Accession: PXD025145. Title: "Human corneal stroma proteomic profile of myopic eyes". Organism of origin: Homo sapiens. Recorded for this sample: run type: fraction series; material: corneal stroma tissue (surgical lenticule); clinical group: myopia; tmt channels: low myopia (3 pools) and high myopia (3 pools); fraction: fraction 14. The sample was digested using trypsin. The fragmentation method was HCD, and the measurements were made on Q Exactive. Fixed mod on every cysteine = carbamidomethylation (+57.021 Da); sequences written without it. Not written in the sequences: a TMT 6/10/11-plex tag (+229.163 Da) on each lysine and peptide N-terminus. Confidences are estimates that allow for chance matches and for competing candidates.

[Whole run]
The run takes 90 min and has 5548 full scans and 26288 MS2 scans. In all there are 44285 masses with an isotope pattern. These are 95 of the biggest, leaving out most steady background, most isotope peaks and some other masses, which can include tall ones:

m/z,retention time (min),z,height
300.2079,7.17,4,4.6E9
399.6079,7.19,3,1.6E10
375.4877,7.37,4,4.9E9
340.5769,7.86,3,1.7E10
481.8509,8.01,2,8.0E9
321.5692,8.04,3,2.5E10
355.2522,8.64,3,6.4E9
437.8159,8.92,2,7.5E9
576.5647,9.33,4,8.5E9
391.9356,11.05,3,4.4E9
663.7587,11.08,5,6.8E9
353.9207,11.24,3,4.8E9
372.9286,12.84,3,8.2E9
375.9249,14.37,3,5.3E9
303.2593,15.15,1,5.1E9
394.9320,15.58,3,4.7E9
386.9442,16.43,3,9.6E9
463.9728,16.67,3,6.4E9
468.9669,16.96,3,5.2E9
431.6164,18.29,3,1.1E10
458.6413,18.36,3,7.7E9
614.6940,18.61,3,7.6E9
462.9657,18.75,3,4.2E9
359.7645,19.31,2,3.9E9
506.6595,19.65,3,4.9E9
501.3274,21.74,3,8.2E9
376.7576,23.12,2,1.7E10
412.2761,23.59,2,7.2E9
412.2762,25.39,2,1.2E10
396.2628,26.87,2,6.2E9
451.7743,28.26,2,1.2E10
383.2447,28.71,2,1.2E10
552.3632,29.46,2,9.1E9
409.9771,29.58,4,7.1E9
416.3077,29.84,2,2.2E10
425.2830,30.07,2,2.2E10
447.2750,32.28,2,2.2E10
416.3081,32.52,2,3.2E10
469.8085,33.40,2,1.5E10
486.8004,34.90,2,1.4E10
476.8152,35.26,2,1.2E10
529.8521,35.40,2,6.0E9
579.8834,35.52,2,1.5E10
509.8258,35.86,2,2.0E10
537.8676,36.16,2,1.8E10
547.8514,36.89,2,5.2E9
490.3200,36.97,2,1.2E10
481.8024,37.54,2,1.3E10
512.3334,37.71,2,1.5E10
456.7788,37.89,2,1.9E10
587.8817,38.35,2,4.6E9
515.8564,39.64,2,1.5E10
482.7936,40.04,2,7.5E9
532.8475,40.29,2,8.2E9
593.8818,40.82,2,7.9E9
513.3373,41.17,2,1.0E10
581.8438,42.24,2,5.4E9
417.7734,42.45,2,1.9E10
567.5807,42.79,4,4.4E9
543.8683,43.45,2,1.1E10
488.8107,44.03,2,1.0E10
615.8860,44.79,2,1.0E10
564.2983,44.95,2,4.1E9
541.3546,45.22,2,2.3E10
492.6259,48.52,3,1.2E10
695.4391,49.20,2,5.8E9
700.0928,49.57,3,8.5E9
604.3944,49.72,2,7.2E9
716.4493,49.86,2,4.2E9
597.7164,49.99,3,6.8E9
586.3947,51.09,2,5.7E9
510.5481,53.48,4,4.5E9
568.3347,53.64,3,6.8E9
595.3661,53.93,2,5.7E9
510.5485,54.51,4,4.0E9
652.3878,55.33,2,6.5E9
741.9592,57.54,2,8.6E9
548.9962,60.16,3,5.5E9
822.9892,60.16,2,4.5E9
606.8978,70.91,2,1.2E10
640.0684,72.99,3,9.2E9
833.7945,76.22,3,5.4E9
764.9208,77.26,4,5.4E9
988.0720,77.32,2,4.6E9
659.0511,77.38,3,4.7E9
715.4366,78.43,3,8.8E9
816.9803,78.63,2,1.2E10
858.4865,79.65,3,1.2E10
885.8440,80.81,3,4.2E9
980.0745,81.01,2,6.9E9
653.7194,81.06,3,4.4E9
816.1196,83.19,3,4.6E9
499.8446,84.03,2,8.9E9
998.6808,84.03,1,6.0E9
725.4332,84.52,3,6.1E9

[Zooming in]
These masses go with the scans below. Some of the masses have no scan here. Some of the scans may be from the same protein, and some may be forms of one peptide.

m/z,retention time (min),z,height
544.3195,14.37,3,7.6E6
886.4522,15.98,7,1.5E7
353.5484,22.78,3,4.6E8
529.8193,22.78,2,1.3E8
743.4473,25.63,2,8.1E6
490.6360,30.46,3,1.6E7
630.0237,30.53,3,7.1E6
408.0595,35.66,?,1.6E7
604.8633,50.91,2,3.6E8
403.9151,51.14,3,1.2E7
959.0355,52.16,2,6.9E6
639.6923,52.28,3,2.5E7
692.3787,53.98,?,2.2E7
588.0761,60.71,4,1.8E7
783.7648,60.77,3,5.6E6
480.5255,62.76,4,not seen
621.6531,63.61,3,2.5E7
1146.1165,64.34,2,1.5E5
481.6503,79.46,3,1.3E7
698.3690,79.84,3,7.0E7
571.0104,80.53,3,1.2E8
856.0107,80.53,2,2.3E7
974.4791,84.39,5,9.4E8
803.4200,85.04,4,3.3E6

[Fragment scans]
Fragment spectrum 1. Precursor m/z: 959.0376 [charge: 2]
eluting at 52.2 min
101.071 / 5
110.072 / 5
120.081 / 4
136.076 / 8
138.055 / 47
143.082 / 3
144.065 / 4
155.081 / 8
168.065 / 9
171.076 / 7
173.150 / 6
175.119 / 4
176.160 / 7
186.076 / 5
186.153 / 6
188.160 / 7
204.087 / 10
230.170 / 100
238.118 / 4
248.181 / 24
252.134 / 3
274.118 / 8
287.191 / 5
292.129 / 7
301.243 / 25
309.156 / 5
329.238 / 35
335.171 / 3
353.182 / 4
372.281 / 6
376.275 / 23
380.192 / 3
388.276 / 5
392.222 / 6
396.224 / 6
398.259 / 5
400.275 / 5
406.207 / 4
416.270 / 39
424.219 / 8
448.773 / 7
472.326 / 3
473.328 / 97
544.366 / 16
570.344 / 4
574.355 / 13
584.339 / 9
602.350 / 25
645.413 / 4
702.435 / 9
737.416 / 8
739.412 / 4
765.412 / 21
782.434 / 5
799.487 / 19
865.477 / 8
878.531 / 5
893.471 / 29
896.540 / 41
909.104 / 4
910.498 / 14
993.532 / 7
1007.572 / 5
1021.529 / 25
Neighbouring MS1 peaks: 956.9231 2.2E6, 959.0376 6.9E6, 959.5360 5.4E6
Proposed peptides:
1) VSWYQQPPGTAPK, 99%
From: Immunoglobulin lambda variable 2-18 (IGLV2-18, A0A075B6J9)
Interpreted peaks: 101.071 = imm(Q), 136.076 = imm(Y), 155.081 = internal PG, 230.170 = whole tag, 252.134 = internal PPG, 274.118 = internal SW, 292.129 = internal YQ, 301.243 = a1+, 329.238 = b1+, 353.182 = internal PPGT, 376.275 = y1+, 380.192 = internal QPPG, 388.276 = a2+, 398.259 = b2-H2O+, 416.270 = b2+, 424.219 = internal PPGTA, 448.773 = y7++, 473.328 = y2+, 544.366 = y3+, 574.355 = a3+, 584.339 = b3-H2O+, 602.350 = b3+, 645.413 = y4+, 702.435 = y5+, 737.416 = a4+, 765.412 = b4+, 799.487 = y6+, 865.477 = a5+, 878.531 = y7-H2O+, 893.471 = b5+, 896.540 = y7+, 993.532 = a6+, 1007.572 = y8-NH3+, 1021.529 = b6+

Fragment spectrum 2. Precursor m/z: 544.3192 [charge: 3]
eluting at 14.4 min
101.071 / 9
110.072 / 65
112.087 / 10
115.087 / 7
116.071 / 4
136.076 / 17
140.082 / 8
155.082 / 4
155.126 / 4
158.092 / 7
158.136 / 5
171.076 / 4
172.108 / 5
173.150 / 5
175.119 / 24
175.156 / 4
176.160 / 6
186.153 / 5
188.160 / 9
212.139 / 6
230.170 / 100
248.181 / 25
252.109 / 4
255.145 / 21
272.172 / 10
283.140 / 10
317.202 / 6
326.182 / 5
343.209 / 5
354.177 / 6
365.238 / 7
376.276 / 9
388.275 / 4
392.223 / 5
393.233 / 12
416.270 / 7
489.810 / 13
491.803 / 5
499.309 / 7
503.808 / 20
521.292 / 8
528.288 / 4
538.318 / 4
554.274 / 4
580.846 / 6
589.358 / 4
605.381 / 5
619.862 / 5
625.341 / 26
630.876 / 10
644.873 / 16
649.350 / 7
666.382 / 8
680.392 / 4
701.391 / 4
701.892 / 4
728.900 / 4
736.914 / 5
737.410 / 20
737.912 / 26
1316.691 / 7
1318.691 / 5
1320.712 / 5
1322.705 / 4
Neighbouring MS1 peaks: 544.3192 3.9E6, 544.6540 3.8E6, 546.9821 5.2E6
Proposed peptides:
1) YQQKPGQAPR, 99%
From: Immunoglobulin kappa variable 3-20 (IGKV3-20, P01619) (or a close relative)
Interpreted peaks: 101.071 = imm(Q), 112.087 = imm(R-NH3), 136.076 = imm(Y), 158.092 = y1-NH3+, 172.108 = y3++, 175.119 = y1+, 230.170 = whole tag, 255.145 = y2-NH3+, 272.172 = y2+, 283.140 = internal PGQ, 326.182 = y3-NH3+, 343.209 = y3+, 354.177 = internal PGQA, 365.238 = a1+, 393.233 = b1+, 491.803 = y7++, 503.808 = b4++, 521.292 = b2+, 528.288 = y5+, 538.318 = prec-H2O+++, 580.846 = b6++, 619.862 = y9++, 625.341 = y6+, 644.873 = b7++, 649.350 = b3+, 680.392 = b8++

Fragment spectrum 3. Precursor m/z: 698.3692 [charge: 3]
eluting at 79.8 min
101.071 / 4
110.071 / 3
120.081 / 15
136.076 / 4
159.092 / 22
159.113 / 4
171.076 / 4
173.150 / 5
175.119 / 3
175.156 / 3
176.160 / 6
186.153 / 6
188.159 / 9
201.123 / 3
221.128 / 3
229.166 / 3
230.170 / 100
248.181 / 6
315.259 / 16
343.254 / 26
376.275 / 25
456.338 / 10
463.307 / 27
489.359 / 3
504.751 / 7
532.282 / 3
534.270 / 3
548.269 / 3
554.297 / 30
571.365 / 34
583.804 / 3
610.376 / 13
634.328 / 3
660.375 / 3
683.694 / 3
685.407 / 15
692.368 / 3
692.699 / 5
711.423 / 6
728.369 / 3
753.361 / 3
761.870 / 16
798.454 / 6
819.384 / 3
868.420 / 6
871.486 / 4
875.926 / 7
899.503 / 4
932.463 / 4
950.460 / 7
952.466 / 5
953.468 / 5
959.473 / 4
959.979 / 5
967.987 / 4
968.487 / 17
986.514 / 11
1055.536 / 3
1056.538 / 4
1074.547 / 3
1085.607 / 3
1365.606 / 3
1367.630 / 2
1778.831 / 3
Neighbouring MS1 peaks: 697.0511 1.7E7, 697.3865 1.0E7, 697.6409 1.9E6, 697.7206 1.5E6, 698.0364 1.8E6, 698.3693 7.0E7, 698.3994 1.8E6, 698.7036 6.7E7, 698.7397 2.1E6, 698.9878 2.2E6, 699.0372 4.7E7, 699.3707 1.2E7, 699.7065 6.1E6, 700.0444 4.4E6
Proposed peptides:
1) LLDNWDSVTSTFSK, carrying a sodium ion in place of a proton (+21.982 Da) at an undetermined site, 90%
From: Apolipoprotein A-I (APOA1, P02647)
Interpreted peaks: 120.081 = imm(F), 159.092 = imm(W), 201.123 = internal VT, 230.170 = whole tag, 315.259 = a1+, 343.254 = b1+, 376.275 = y1+, 456.338 = b2+, 463.307 = y2+, 571.365 = b3+, 610.376 = y3+, 685.407 = b4+, 692.368 = prec-H2O+++, 692.699 = prec-NH3+++, 711.423 = y4+, 753.361 = y11-NH3++, 761.870 = y11++, 798.454 = y5+, 819.384 = y12++, 871.486 = b5+, 875.926 = y13++, 899.503 = y6+, 1085.607 = y8+

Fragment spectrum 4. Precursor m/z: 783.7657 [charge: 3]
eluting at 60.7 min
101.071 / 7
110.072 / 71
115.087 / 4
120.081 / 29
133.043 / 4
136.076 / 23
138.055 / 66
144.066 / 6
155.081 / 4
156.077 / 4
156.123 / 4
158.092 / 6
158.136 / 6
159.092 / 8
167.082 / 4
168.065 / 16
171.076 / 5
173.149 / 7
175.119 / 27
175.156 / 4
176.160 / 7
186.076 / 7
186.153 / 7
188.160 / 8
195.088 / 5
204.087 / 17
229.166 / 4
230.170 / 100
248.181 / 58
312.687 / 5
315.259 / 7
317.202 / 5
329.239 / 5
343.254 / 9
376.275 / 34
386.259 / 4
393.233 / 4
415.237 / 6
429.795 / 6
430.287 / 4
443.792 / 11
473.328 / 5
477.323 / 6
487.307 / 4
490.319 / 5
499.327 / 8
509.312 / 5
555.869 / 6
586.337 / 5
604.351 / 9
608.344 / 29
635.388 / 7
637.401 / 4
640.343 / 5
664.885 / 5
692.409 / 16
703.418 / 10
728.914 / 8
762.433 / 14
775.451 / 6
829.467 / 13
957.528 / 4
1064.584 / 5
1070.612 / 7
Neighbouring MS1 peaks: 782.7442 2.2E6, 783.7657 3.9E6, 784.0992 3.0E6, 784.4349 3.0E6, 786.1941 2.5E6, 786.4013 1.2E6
Proposed peptides:
1) LKGEMM[+15.9949]DLQHGSLFLR, 90%
2) LKGEM[+15.9949]MDLQHGSLFLR, 5%
Positional isomers that this scan does not fully resolve.
From: L-lactate dehydrogenase A chain (LDHA, P00338)
Interpreted peaks, assuming the first: 101.071 = imm(Q), 110.072 = imm(H), 120.081 = imm(F), 158.092 = y1-NH3+, 175.119 = y1+, 230.170 = whole tag, 315.259 = a1+, 343.254 = b1+, 415.237 = y7++, 443.792 = b4++, 509.312 = b5++, 635.388 = y5+, 640.343 = b7++, 692.409 = y6+, 762.433 = prec-CH4SO+++, 829.467 = y7+, 957.528 = y8+, 1070.612 = y9+

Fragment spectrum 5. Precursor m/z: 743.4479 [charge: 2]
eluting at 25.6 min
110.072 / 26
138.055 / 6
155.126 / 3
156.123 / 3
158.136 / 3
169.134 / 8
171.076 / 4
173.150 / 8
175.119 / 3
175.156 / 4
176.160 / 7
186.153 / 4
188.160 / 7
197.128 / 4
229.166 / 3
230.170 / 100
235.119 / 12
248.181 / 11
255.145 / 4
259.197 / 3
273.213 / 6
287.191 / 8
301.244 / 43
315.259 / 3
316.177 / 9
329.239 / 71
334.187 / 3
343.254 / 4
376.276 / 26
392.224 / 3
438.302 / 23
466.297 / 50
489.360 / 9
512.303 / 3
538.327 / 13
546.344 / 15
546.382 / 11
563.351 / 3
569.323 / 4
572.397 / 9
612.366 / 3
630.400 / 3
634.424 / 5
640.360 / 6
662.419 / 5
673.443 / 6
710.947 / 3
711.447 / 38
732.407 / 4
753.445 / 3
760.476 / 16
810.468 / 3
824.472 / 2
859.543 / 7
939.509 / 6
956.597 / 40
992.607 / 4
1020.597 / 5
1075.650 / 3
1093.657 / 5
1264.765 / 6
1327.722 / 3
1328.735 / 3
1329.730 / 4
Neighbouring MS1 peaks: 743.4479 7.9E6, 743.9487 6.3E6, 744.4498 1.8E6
Proposed peptides:
1) VHPVSTM[+15.9949]IK, 99%
From: L-lactate dehydrogenase A chain (LDHA, P00338)
Interpreted peaks: 110.072 = imm(H), 230.170 = whole tag, 301.244 = a1+, 329.239 = b1+, 334.187 = internal HPV, 376.276 = y1+, 438.302 = a2+, 466.297 = b2+, 489.360 = y2+, 563.351 = b3+, 572.397 = y3-CH4SO+, 634.424 = a4+, 662.419 = b4+, 673.443 = y4-CH4SO+, 711.447 = prec-CH4SO++, 760.476 = y5-CH4SO+, 824.472 = y5+, 859.543 = y6-CH4SO+, 956.597 = y7-CH4SO+, 1020.597 = y7+, 1093.657 = y8-CH4SO+

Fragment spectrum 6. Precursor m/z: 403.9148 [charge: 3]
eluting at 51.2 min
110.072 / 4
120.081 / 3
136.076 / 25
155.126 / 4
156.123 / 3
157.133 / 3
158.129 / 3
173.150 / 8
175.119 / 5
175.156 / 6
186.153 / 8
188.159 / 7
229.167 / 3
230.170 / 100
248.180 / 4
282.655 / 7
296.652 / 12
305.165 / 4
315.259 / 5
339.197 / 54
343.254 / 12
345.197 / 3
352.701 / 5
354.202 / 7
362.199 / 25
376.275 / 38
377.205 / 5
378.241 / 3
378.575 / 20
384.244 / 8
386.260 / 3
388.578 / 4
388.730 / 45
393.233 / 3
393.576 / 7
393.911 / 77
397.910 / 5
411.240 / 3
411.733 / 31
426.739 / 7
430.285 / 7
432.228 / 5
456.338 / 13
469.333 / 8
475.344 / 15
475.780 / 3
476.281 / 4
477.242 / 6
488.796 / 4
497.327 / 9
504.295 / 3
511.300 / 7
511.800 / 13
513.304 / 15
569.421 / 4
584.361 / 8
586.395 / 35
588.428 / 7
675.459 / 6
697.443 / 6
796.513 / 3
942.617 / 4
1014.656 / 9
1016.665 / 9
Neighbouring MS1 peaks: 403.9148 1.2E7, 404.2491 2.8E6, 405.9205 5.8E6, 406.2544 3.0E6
Proposed peptides: no reliable match

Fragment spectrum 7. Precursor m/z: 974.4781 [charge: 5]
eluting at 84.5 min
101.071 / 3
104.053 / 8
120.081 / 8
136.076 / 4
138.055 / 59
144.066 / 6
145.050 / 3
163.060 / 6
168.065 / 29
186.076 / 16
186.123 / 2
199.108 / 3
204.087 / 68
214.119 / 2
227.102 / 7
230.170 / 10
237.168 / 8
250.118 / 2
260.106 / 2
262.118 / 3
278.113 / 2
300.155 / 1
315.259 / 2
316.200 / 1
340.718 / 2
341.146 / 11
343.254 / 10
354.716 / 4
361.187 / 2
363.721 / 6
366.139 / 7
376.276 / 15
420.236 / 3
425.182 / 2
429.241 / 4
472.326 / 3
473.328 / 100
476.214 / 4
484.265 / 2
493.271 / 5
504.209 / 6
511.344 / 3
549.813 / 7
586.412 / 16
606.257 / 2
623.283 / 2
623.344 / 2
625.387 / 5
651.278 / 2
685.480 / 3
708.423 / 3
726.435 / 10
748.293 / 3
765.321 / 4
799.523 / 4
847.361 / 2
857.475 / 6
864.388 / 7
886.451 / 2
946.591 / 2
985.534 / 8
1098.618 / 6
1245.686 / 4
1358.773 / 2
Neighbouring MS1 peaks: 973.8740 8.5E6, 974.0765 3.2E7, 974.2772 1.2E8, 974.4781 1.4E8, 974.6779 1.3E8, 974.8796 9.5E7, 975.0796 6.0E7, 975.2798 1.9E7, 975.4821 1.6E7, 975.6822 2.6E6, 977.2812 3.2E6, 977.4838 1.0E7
Proposed peptides: unassigned

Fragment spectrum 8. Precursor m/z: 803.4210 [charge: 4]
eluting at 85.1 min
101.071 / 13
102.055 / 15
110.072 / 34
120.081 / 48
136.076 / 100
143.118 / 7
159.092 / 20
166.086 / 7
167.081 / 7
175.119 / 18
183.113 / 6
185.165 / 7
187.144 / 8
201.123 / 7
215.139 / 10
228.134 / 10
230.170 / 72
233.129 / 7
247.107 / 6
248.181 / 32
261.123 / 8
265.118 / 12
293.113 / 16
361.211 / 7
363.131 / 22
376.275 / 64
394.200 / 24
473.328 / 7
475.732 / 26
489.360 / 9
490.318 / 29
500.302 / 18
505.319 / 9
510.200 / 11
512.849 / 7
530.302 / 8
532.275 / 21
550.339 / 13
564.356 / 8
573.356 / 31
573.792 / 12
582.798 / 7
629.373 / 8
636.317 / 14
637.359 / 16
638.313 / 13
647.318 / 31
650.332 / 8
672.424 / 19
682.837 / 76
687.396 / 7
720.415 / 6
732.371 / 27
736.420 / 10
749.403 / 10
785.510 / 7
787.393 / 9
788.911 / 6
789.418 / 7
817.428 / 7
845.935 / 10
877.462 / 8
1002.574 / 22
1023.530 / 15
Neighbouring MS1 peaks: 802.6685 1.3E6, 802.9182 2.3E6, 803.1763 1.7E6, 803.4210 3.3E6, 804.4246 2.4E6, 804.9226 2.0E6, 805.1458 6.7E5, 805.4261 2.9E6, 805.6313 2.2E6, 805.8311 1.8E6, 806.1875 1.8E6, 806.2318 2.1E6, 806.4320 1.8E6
Proposed peptides:
1) DFGTHYITEAVLGGIYEYTLVM[+15.9949]NK isolated at M+2, 99%
From: Complement component C8 beta chain (C8B, P07358)
Interpreted peaks: 102.055 = imm(E), 110.072 = imm(H), 120.081 = imm(F), 136.076 = imm(Y), 187.144 = internal IT-CO, 215.139 = internal IT, 228.134 = internal LGG, 230.170 = whole tag, 247.107 = internal YT-H2O, 265.118 = internal YT, 293.113 = internal YE, 376.275 = y1+, 394.200 = b5++, 475.732 = b6++, 490.318 = y2+, 532.275 = b7++, 573.356 = y3-CH4SO+, 573.792 = b8-H2O++, 582.798 = b8++, 637.359 = y3+, 638.313 = b9-H2O++, 647.318 = b9++, 650.332 = b4+, 672.424 = y4-CH4SO+, 682.837 = b10++, 732.371 = b11++, 736.420 = y4+, 785.510 = y5-CH4SO+, 787.393 = b5+, 788.911 = b12++, 789.418 = b12++ isotope, 817.428 = b13++, 845.935 = b14++

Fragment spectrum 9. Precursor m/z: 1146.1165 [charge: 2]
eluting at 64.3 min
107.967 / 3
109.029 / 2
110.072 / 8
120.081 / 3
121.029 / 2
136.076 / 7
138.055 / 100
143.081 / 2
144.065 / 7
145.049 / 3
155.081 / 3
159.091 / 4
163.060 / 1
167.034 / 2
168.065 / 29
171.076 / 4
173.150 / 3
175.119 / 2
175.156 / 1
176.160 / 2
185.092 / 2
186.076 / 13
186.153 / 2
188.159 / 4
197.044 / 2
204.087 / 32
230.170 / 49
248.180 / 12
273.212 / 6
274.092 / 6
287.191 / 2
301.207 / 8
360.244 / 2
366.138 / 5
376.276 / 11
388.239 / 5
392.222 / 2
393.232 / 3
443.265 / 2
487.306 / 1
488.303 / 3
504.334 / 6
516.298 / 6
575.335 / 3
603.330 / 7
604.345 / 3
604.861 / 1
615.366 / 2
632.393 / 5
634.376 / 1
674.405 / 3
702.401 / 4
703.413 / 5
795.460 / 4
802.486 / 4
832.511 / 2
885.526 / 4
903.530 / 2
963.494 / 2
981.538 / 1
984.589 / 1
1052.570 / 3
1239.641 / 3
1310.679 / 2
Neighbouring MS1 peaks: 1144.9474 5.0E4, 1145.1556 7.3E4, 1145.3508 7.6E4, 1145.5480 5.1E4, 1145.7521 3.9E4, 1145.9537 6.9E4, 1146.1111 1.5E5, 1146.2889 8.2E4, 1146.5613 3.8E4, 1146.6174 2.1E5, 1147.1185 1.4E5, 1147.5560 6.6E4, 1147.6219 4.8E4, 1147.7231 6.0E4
Proposed peptides:
1) ASQSVSSSYLAWYQQK, 90%
From: Immunoglobulin kappa variable 3-20 (IGKV3-20, P01619) (or a close relative)
Interpreted peaks: 136.076 = imm(Y), 159.091 = imm(W), 230.170 = whole tag, 273.212 = a1+, 301.207 = b1+, 360.244 = a2+, 376.276 = y1+, 388.239 = b2+, 487.306 = y2-NH3+, 488.303 = a3+, 504.334 = y2+, 516.298 = b3+, 575.335 = a4+, 603.330 = b4+, 615.366 = y3-NH3+, 632.393 = y3+, 674.405 = a5+, 702.401 = b5+, 795.460 = y4+, 963.494 = b8+, 981.538 = y5+, 1052.570 = y6+, 1239.641 = b10+, 1310.679 = b11+

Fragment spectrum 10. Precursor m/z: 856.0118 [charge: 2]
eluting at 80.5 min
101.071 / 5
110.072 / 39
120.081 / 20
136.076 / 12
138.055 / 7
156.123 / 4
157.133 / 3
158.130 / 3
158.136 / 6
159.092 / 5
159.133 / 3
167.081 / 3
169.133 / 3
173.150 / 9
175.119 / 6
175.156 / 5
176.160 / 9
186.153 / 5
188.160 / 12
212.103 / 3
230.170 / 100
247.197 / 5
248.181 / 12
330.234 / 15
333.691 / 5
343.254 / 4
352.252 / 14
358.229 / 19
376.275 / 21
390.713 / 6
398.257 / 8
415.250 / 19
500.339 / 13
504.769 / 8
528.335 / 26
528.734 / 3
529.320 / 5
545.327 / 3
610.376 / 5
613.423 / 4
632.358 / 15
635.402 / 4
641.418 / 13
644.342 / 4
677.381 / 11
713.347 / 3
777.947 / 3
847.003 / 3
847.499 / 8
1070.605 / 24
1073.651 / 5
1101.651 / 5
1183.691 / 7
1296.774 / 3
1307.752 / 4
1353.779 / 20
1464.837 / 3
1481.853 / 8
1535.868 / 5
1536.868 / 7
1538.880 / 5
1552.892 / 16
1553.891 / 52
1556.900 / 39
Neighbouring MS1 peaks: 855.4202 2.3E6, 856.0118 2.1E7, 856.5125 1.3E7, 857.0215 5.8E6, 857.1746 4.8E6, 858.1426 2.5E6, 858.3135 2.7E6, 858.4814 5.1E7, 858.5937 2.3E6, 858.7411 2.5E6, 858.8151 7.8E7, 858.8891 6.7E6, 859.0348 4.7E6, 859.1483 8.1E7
Proposed peptides:
1) QGLLPVLESFK and a sodium ion in place of a proton (+21.982 Da), position not fixed by the fragments, 90%
From: Apolipoprotein A-I (APOA1, P02647)
Interpreted peaks: 101.071 = imm(Q), 120.081 = imm(F), 230.170 = whole tag, 330.234 = a1+, 358.229 = b1+, 376.275 = y1+, 415.250 = b2+, 500.339 = a3+, 528.335 = b3+, 610.376 = y3+, 613.423 = a4+, 641.418 = b4+, 847.003 = prec-H2O++, 847.499 = prec-NH3++, 1070.605 = y7+, 1073.651 = a8+, 1101.651 = b8+, 1183.691 = y8+, 1296.774 = y9+

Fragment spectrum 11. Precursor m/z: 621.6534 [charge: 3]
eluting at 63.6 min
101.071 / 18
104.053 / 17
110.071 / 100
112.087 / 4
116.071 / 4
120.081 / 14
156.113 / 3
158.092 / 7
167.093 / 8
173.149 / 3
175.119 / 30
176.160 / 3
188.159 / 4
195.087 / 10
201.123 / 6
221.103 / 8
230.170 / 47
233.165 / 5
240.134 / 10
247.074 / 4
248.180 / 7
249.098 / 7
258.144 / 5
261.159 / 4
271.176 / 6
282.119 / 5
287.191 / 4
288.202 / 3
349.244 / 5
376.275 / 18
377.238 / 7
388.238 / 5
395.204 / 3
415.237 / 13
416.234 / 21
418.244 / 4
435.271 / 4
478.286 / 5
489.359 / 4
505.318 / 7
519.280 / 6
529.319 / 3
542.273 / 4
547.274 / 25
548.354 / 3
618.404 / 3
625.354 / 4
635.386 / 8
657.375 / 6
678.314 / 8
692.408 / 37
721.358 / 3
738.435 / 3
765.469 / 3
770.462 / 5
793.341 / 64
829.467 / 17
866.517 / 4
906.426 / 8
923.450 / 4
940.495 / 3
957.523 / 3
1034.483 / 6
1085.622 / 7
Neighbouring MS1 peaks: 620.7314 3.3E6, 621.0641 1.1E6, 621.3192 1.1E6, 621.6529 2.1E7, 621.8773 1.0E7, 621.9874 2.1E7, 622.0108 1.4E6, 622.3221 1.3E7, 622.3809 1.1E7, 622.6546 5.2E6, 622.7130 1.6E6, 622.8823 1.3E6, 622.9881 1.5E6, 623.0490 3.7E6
Compared with scan 4, the neutral mass is about 486.34 Da lighter. Shared peaks include scan 4's y1+, y5+, y6+, y7+, y7++ and y8+.
Proposed peptides:
1) GEMMDLQHGSLFLR, 99%
From: L-lactate dehydrogenase A chain (LDHA, P00338)
Interpreted peaks: 101.071 = imm(Q), 104.053 = imm(M), 110.071 = imm(H), 112.087 = imm(R-NH3), 120.081 = imm(F), 158.092 = y1-NH3+, 167.093 = internal HG-CO, 175.119 = y1+, 195.087 = internal HG, 201.123 = internal SL, 230.170 = whole tag, 233.165 = internal LF-CO, 240.134 = internal GSL-H2O, 247.074 = internal MD, 258.144 = internal GSL, 261.159 = internal LF, 271.176 = y2-NH3+, 282.119 = internal HGS, 287.191 = b1+, 288.202 = y2+, 388.238 = a2+, 395.204 = internal HGSL, 415.237 = y7++, 416.234 = b2+, 418.244 = y3-NH3+, 435.271 = y3+, 519.280 = a3+, 547.274 = b3+, 548.354 = y4+, 635.386 = y5+, 678.314 = b4+, 692.408 = y6+, 793.341 = b5+, 829.467 = y7+, 906.426 = b6+, 940.495 = y8-NH3+, 957.523 = y8+, 1034.483 = b7+

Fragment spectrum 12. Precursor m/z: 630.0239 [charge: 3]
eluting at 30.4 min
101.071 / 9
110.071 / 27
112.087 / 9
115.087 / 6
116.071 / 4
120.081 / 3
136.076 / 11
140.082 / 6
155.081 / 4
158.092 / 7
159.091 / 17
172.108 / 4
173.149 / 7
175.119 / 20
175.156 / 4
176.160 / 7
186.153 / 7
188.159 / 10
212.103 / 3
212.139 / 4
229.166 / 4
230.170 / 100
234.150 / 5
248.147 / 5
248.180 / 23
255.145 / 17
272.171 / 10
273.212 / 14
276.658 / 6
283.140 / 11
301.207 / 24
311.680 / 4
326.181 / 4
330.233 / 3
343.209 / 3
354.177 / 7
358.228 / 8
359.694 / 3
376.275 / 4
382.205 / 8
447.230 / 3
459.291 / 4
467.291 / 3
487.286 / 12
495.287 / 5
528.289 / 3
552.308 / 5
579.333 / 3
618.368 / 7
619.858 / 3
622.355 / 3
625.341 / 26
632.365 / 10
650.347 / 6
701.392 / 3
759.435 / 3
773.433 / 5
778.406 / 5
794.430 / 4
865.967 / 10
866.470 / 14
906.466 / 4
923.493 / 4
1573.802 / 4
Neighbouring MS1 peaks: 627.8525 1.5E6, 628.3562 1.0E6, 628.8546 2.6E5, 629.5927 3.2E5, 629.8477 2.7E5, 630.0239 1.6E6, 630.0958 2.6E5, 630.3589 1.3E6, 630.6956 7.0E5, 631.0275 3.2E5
Against scan 2, this peptide measures about 257.11 Da heavier. The peaks in common include that scan's y1+, y2+, y3+, y3++, y5+, y6+ and y9++. Shifted by that mass, divided by the ion's charge: scan 2's b1+ to 650.347 (b3+ here), b2+ to 778.406 (b4+ here), b3+ to 906.466 (b5+ here), b4++ to 632.365 (b6++ here), b7++ to 773.433 (b9++ here).
Proposed peptides:
1) AWYQQKPGQAPR, 99%
From: Immunoglobulin kappa variable 3-20 (IGKV3-20, P01619) (or a close relative)
Interpreted peaks: 101.071 = imm(Q), 112.087 = imm(R-NH3), 136.076 = imm(Y), 158.092 = y1-NH3+, 159.091 = imm(W), 172.108 = y3++, 175.119 = y1+, 230.170 = whole tag, 255.145 = y2-NH3+, 272.171 = y2+, 273.212 = a1+, 283.140 = internal PGQ, 301.207 = b1+, 326.181 = y3-NH3+, 343.209 = y3+, 354.177 = internal PGQA, 459.291 = a2+, 487.286 = b2+, 528.289 = y5+, 619.858 = y9++, 622.355 = a3+, 625.341 = y6+, 632.365 = b6++, 650.347 = b3+, 701.392 = y10++, 773.433 = b9++, 778.406 = b4+, 794.430 = y11++, 906.466 = b5+

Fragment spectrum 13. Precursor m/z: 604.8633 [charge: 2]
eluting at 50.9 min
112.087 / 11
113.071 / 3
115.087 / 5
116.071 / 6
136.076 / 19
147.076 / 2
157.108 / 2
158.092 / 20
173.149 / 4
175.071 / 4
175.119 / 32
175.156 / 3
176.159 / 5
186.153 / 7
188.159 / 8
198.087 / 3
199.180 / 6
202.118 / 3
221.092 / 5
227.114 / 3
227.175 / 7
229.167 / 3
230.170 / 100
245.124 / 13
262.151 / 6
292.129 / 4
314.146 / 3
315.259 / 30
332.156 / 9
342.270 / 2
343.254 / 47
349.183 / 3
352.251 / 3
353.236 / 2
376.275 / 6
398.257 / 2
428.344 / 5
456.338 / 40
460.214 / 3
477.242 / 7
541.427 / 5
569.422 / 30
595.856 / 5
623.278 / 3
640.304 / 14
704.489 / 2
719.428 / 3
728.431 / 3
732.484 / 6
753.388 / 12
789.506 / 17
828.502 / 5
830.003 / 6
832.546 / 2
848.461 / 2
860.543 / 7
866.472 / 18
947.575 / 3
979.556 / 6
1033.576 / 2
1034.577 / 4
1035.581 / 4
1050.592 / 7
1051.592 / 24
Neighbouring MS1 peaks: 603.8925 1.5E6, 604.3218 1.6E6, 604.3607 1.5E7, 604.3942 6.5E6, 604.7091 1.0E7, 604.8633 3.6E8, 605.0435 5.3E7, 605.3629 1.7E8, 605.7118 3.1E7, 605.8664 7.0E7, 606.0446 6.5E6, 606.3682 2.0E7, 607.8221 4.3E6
Proposed peptides:
1) LLIYGASSR, 99%
From: Immunoglobulin kappa variable 3-20 (IGKV3-20, P01619)
Interpreted peaks: 112.087 = imm(R-NH3), 136.076 = imm(Y), 147.076 = internal SS-CO, 157.108 = y1-H2O+, 158.092 = y1-NH3+, 175.071 = internal SS, 175.119 = y1+, 199.180 = internal LI-CO, 221.092 = internal YG, 227.175 = internal LI, 230.170 = whole tag, 245.124 = y2-NH3+, 262.151 = y2+, 292.129 = internal YGA, 315.259 = a1+, 332.156 = y3-NH3+, 343.254 = b1+, 349.183 = y3+, 428.344 = a2+, 456.338 = b2+, 460.214 = y5-NH3+, 477.242 = y5+, 541.427 = a3+, 569.422 = b3+, 595.856 = prec-H2O++, 623.278 = y6-NH3+, 640.304 = y6+, 704.489 = a4+, 732.484 = b4+, 753.388 = y7+, 789.506 = b5+, 832.546 = a6+, 848.461 = y8-H2O+, 860.543 = b6+, 866.472 = y8+, 947.575 = b7+

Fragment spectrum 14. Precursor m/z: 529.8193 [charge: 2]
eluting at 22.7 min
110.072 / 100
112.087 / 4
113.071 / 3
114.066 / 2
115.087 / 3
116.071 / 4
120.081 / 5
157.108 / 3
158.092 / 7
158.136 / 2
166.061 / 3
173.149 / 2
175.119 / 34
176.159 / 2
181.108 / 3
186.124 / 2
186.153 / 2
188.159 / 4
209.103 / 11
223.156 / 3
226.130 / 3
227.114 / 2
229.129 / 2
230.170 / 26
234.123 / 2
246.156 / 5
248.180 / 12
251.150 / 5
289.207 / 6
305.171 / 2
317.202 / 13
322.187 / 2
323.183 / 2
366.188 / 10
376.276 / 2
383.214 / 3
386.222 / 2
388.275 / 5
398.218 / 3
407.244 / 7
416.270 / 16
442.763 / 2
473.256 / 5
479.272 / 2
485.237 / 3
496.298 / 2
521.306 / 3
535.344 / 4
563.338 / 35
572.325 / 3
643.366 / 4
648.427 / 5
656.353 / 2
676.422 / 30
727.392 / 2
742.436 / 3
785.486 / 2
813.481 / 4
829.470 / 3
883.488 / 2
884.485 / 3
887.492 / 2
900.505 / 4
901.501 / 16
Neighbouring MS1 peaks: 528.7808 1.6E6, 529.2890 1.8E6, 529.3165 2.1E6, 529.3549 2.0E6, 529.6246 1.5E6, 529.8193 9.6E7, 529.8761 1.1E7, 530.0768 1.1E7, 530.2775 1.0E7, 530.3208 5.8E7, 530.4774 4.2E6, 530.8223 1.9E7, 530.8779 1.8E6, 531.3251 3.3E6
Proposed peptides:
1) SVFLHAR, 99%
From: Complement component C8 beta chain (C8B, P07358)
Interpreted peaks: 110.072 = imm(H), 112.087 = imm(R-NH3), 120.081 = imm(F), 157.108 = y1-H2O+, 158.092 = y1-NH3+, 175.119 = y1+, 181.108 = internal HA-CO, 209.103 = internal HA, 223.156 = internal LH-CO, 229.129 = y2-NH3+, 230.170 = whole tag, 246.156 = y2+, 251.150 = internal LH, 289.207 = a1+, 317.202 = b1+, 322.187 = y5++, 366.188 = y3-NH3+, 383.214 = y3+, 388.275 = a2+, 398.218 = internal FLH, 407.244 = b5++, 416.270 = b2+, 442.763 = b6++, 479.272 = y4-NH3+, 496.298 = y4+, 521.306 = prec-NH3++, 535.344 = a3+, 563.338 = b3+, 643.366 = y5+, 648.427 = a4+, 676.422 = b4+, 742.436 = y6+, 785.486 = a5+, 813.481 = b5+

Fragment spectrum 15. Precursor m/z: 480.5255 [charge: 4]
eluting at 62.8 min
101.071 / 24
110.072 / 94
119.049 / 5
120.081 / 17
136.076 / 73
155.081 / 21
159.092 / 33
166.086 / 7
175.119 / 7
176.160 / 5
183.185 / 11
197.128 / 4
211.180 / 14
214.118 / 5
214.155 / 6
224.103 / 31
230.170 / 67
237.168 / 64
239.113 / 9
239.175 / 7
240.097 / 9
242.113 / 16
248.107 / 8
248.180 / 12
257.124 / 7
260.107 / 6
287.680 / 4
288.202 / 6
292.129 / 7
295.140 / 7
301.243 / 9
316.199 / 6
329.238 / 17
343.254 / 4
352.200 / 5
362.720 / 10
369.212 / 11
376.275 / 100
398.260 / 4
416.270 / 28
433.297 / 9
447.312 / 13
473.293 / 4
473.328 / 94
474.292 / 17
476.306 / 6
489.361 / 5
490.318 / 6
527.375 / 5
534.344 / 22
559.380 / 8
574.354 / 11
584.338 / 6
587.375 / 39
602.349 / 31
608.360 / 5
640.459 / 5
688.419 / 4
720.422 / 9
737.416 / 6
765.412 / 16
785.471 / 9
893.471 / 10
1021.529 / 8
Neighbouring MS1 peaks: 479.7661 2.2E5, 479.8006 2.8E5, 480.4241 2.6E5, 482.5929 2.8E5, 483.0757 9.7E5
Proposed peptides:
1) VSWYQQPPGTAPK isolated at M+2, 90%
From: Immunoglobulin lambda variable 2-18 (IGLV2-18, A0A075B6J9)
Interpreted peaks: 101.071 = imm(Q), 136.076 = imm(Y), 155.081 = internal PG, 159.092 = imm(W), 230.170 = whole tag, 237.168 = y2++, 257.124 = internal QQ, 292.129 = internal YQ, 301.243 = a1+, 329.238 = b1+, 376.275 = y1+, 398.260 = b2-H2O+, 416.270 = b2+, 473.328 = y2+, 574.354 = a3+, 584.338 = b3-H2O+, 602.349 = b3+, 737.416 = a4+, 765.412 = b4+, 893.471 = b5+, 1021.529 = b6+

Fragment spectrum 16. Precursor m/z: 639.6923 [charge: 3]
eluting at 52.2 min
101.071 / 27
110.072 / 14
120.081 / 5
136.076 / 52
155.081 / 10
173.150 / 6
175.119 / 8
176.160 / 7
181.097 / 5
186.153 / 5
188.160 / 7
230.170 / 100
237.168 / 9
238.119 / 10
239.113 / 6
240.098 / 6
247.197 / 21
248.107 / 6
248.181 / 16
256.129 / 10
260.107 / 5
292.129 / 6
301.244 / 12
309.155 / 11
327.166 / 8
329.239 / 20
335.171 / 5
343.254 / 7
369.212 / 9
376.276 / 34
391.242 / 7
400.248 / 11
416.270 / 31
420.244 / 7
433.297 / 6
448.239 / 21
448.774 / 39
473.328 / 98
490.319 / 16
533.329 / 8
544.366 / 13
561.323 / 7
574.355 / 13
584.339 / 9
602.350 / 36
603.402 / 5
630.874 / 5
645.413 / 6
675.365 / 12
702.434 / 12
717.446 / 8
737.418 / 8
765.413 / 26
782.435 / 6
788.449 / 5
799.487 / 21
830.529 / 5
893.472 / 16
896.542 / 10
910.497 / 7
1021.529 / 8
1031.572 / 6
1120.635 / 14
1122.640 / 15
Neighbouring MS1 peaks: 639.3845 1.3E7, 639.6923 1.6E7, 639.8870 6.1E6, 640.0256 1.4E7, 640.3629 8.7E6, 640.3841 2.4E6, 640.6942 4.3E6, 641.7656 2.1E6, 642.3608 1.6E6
Same neutral mass as scan 1, at another charge and at about the same time. The peaks in common include scan 1's y1+, y2+, y3+, y4+, y5+, y6+, y7+ and y7++.
Proposed peptides:
1) VSWYQQPPGTAPK, 99%
From: Immunoglobulin lambda variable 2-18 (IGLV2-18, A0A075B6J9)
Interpreted peaks: 101.071 = imm(Q), 136.076 = imm(Y), 155.081 = internal PG, 230.170 = whole tag, 237.168 = y2++, 238.119 = internal PGT-H2O, 256.129 = internal PGT, 292.129 = internal YQ, 301.244 = a1+, 327.166 = internal PGTA, 329.239 = b1+, 376.276 = y1+, 391.242 = y6-H2O++, 400.248 = y6++, 416.270 = b2+, 448.774 = y7++, 473.328 = y2+, 544.366 = y3+, 574.355 = a3+, 584.339 = b3-H2O+, 602.350 = b3+, 645.413 = y4+, 702.434 = y5+, 737.418 = a4+, 765.413 = b4+, 799.487 = y6+, 893.472 = b5+, 896.542 = y7+, 1021.529 = b6+

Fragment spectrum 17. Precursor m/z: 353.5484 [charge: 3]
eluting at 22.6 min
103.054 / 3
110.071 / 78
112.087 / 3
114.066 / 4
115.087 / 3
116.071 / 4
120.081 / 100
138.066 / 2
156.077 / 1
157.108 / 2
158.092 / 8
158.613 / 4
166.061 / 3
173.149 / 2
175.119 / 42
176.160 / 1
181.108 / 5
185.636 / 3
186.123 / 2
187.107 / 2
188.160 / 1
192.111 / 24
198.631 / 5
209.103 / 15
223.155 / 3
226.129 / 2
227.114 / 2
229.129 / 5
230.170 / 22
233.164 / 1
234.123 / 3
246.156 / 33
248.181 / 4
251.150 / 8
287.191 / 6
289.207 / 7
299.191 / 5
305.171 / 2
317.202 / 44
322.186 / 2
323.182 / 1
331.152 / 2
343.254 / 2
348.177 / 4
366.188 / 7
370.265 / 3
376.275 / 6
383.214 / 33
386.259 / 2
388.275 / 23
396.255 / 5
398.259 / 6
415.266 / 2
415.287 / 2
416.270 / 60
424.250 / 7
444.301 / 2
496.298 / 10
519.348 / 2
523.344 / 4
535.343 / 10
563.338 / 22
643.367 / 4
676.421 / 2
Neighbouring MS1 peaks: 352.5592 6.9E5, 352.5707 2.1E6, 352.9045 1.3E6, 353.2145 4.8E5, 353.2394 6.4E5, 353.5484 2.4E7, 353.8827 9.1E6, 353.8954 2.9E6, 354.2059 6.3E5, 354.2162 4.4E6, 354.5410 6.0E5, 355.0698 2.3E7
The same neutral mass as scan 14, in a different charge state and at about the same time. Shared peaks include scan 14's b3+, b4+, y1+, y2+, y3+, y4+, y5+ and y5++.
Proposed peptides:
1) SVFLHAR, 99%
From: Complement component C8 beta chain (C8B, P07358)
Interpreted peaks: 110.071 = imm(H), 112.087 = imm(R-NH3), 120.081 = imm(F), 157.108 = y1-H2O+, 158.092 = y1-NH3+, 175.119 = y1+, 181.108 = internal HA-CO, 192.111 = y3++, 209.103 = internal HA, 223.155 = internal LH-CO, 229.129 = y2-NH3+, 230.170 = whole tag, 246.156 = y2+, 251.150 = internal LH, 289.207 = a1+, 317.202 = b1+, 322.186 = y5++, 366.188 = y3-NH3+, 383.214 = y3+, 388.275 = a2+, 398.259 = b2-H2O+, 416.270 = b2+, 496.298 = y4+, 535.343 = a3+, 563.338 = b3+, 643.367 = y5+, 676.421 = b4+

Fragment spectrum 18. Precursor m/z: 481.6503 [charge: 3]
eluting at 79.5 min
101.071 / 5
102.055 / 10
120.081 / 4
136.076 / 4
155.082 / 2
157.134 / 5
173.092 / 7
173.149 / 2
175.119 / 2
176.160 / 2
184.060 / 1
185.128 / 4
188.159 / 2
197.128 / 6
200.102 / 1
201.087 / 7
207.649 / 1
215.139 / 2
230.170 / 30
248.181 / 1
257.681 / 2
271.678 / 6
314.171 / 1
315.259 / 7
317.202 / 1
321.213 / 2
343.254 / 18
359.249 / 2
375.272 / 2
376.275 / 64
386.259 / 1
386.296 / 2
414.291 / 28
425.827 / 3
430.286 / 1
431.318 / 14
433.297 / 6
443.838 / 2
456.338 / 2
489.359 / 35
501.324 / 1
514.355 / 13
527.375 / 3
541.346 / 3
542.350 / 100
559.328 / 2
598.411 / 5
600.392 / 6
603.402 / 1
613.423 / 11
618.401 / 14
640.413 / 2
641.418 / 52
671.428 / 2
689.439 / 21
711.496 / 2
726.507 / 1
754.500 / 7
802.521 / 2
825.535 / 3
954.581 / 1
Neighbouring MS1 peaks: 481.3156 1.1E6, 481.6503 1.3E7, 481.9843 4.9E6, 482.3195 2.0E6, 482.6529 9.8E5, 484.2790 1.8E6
Proposed peptides:
1) LAARLEALK, 70%
2) LAARLAELK, 20%
The peaks leave doubt about the order of one residue pair.
From: Apolipoprotein A-I (APOA1, P02647), if the peptide is right
Interpreted peaks, assuming the first: 102.055 = imm(E), 157.134 = internal AL-CO, 173.092 = internal EA-CO, 185.128 = internal AL, 201.087 = internal EA, 230.170 = whole tag, 314.171 = internal LEA, 315.259 = a1+, 343.254 = b1+, 359.249 = y1-NH3+, 376.275 = y1+, 386.296 = a2+, 414.291 = b2+, 489.359 = y2+, 671.428 = y4-H2O+, 689.439 = y4+, 802.521 = y5+, 954.581 = b7+

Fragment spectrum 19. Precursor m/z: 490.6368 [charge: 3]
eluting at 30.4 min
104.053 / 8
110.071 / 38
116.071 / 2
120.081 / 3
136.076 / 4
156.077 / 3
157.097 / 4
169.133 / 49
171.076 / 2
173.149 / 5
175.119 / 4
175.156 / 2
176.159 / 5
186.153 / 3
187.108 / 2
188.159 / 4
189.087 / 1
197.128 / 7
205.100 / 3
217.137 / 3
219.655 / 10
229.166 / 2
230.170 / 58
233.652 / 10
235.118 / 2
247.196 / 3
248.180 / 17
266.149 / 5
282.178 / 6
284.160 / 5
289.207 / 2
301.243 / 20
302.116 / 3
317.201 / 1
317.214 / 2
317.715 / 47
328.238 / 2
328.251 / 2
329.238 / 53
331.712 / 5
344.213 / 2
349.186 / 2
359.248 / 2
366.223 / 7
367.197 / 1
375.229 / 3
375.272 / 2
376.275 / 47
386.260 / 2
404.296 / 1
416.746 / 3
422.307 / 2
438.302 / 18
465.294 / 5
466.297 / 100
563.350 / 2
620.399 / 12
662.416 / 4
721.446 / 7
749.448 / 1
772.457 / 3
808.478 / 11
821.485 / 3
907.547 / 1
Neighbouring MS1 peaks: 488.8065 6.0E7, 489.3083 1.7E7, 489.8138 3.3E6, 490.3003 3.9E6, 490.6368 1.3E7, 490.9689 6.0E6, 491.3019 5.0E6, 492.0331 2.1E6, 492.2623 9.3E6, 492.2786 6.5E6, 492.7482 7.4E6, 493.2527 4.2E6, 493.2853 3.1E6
Relative to scan 5, this peptide measures about 15.99 Da lighter. Recurring here: scan 5's b1+, b2+, b3+, b4+ and y1+. Shifted by that mass: that scan's y5+ to 808.478.
Proposed peptides:
1) VHPVSTMIK, 99%
From: L-lactate dehydrogenase A chain (LDHA, P00338)
Interpreted peaks: 104.053 = imm(M), 110.071 = imm(H), 169.133 = internal PV-CO, 171.076 = internal ST-H2O, 187.108 = internal VS, 189.087 = internal ST, 197.128 = internal PV, 230.170 = whole tag, 233.652 = b2++, 235.118 = internal HP, 266.149 = internal PVS-H2O, 282.178 = b3++, 284.160 = internal PVS, 301.243 = a1+, 329.238 = b1+, 331.712 = b4++, 359.248 = y1-NH3+, 366.223 = b5-H2O++, 375.229 = b5++, 376.275 = y1+, 416.746 = b6-H2O++, 438.302 = a2+, 466.297 = b2+, 563.350 = b3+, 620.399 = y3+, 662.416 = b4+, 721.446 = y4+, 749.448 = b5+, 808.478 = y5+, 907.547 = y6+

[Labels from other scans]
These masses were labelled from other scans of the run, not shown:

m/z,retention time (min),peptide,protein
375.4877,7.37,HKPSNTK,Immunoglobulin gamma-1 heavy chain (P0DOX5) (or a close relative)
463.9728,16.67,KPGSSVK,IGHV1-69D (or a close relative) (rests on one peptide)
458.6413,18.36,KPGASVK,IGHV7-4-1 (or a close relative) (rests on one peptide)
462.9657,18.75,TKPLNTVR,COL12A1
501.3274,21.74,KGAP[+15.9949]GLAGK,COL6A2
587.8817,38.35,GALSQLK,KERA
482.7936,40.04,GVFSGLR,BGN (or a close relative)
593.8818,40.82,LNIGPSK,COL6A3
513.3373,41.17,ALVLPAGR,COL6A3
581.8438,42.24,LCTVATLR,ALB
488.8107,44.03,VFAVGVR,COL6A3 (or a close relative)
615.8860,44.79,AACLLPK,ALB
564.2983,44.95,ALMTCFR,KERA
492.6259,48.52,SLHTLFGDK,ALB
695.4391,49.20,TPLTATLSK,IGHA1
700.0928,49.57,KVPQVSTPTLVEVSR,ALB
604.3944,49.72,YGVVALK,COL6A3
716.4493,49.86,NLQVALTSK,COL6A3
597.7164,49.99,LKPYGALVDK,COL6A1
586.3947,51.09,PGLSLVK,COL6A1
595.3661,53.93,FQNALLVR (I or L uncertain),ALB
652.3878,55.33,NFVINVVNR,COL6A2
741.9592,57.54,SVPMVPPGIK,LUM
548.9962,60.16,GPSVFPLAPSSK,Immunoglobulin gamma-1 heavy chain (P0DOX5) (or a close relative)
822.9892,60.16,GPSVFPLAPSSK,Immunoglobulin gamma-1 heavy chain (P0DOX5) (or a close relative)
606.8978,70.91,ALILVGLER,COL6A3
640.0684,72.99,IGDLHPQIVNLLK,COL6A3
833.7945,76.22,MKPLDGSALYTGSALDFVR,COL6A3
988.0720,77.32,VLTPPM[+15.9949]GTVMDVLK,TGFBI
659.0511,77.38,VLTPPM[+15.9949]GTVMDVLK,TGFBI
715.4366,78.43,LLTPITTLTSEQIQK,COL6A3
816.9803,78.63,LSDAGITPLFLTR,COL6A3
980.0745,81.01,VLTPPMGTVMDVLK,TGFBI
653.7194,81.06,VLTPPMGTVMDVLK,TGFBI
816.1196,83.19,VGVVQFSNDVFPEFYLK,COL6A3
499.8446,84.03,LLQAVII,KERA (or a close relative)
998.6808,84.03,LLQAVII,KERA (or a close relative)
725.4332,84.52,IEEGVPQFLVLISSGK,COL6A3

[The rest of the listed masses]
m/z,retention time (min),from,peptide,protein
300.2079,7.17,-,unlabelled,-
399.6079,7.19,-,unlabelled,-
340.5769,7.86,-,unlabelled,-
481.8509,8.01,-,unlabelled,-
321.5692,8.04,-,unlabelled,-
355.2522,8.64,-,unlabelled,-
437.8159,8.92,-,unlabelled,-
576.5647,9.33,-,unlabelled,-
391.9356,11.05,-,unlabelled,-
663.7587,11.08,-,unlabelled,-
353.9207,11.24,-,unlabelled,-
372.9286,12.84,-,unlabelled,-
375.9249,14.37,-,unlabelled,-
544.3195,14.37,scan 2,YQQKPGQAPR,IGKV3-20 (or a close relative)
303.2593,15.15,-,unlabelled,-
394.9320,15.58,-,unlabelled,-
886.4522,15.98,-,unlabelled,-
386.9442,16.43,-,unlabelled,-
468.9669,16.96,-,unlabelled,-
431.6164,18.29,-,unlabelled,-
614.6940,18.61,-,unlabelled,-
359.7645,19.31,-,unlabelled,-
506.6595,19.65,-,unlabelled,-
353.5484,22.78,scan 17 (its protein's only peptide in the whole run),SVFLHAR,C8B (rests on one peptide)
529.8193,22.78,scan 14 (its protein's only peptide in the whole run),SVFLHAR,C8B (rests on one peptide)
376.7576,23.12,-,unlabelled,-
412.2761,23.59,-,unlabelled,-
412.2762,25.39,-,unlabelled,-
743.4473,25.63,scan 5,VHPVSTM[+15.9949]IK,LDHA
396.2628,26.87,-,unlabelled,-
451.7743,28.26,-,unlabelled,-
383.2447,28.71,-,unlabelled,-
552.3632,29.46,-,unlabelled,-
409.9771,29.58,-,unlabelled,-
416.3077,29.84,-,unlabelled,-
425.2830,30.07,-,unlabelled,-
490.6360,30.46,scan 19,VHPVSTMIK,LDHA
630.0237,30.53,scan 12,AWYQQKPGQAPR,IGKV3-20 (or a close relative)
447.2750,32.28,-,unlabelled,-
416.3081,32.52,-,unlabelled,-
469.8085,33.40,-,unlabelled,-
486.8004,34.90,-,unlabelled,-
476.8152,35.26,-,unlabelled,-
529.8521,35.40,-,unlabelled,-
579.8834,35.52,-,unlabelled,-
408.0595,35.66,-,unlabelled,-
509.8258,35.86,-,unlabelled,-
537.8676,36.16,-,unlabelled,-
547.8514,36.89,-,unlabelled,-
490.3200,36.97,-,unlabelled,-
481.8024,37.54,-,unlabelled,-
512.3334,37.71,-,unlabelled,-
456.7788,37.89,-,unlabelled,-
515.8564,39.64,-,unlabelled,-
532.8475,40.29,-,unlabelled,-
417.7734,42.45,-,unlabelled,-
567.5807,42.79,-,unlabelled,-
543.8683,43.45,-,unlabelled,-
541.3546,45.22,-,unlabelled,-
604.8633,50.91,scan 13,LLIYGASSR,IGKV3-20
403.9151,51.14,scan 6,unlabelled,-
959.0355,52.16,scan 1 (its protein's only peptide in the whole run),VSWYQQPPGTAPK,IGLV2-18 (rests on one peptide)
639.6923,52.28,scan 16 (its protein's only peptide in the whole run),VSWYQQPPGTAPK,IGLV2-18 (rests on one peptide)
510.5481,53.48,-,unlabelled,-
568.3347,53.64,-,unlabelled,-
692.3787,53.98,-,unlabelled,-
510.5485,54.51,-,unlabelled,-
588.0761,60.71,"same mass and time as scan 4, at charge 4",LKGEMM[+15.9949]DLQHGSLFLR (site uncertain),LDHA
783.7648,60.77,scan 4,LKGEMM[+15.9949]DLQHGSLFLR (site uncertain),LDHA
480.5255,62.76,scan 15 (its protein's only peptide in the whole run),VSWYQQPPGTAPK isolated at M+2,IGLV2-18 (rests on one peptide)
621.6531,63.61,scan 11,GEMMDLQHGSLFLR,LDHA
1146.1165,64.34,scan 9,ASQSVSSSYLAWYQQK,IGKV3-20 (or a close relative)
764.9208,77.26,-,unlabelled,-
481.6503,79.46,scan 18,LAARLEALK (uncertain),"APOA1, if the peptide is right"
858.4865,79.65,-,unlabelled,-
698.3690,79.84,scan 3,LLDNWDSVTSTFSK with a sodium ion in place of a proton (+21.982 Da) (unlocalised),APOA1
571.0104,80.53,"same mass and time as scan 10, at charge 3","QGLLPVLESFK plus a sodium ion in place of a proton (+21.982 Da), site not determined",APOA1
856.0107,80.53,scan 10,QGLLPVLESFK + a sodium ion in place of a proton (+21.982 Da) (site open),APOA1
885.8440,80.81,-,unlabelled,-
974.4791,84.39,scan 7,unlabelled,-
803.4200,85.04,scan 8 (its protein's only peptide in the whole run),DFGTHYITEAVLGGIYEYTLVM[+15.9949]NK isolated at M+2,C8B (rests on one peptide)

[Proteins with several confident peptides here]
- Scans 2, 9, 12 and 13: 4 peptides of Immunoglobulin kappa variable 3-20 (IGKV3-20, P01619). These scans cover residues 45-75 of its 116 residues. 3 of the peptides could also come from a close relative.
- Scans 3 and 10: 2 peptides of Apolipoprotein A-I (APOA1, P02647). These scans cover residues 70-83 and 240-250 of its 267 residues. Scan 18 may belong here too.
- Scans 4, 5, 11 and 19: 3 peptides of L-lactate dehydrogenase A chain (LDHA, P00338). These scans cover residues 58-73 and 270-278 of its 332 residues.
- Scans 8, 14 and 17: 2 peptides of Complement component C8 beta chain (C8B, P07358). These scans cover residues 290-296 and 339-362 of its 591 residues.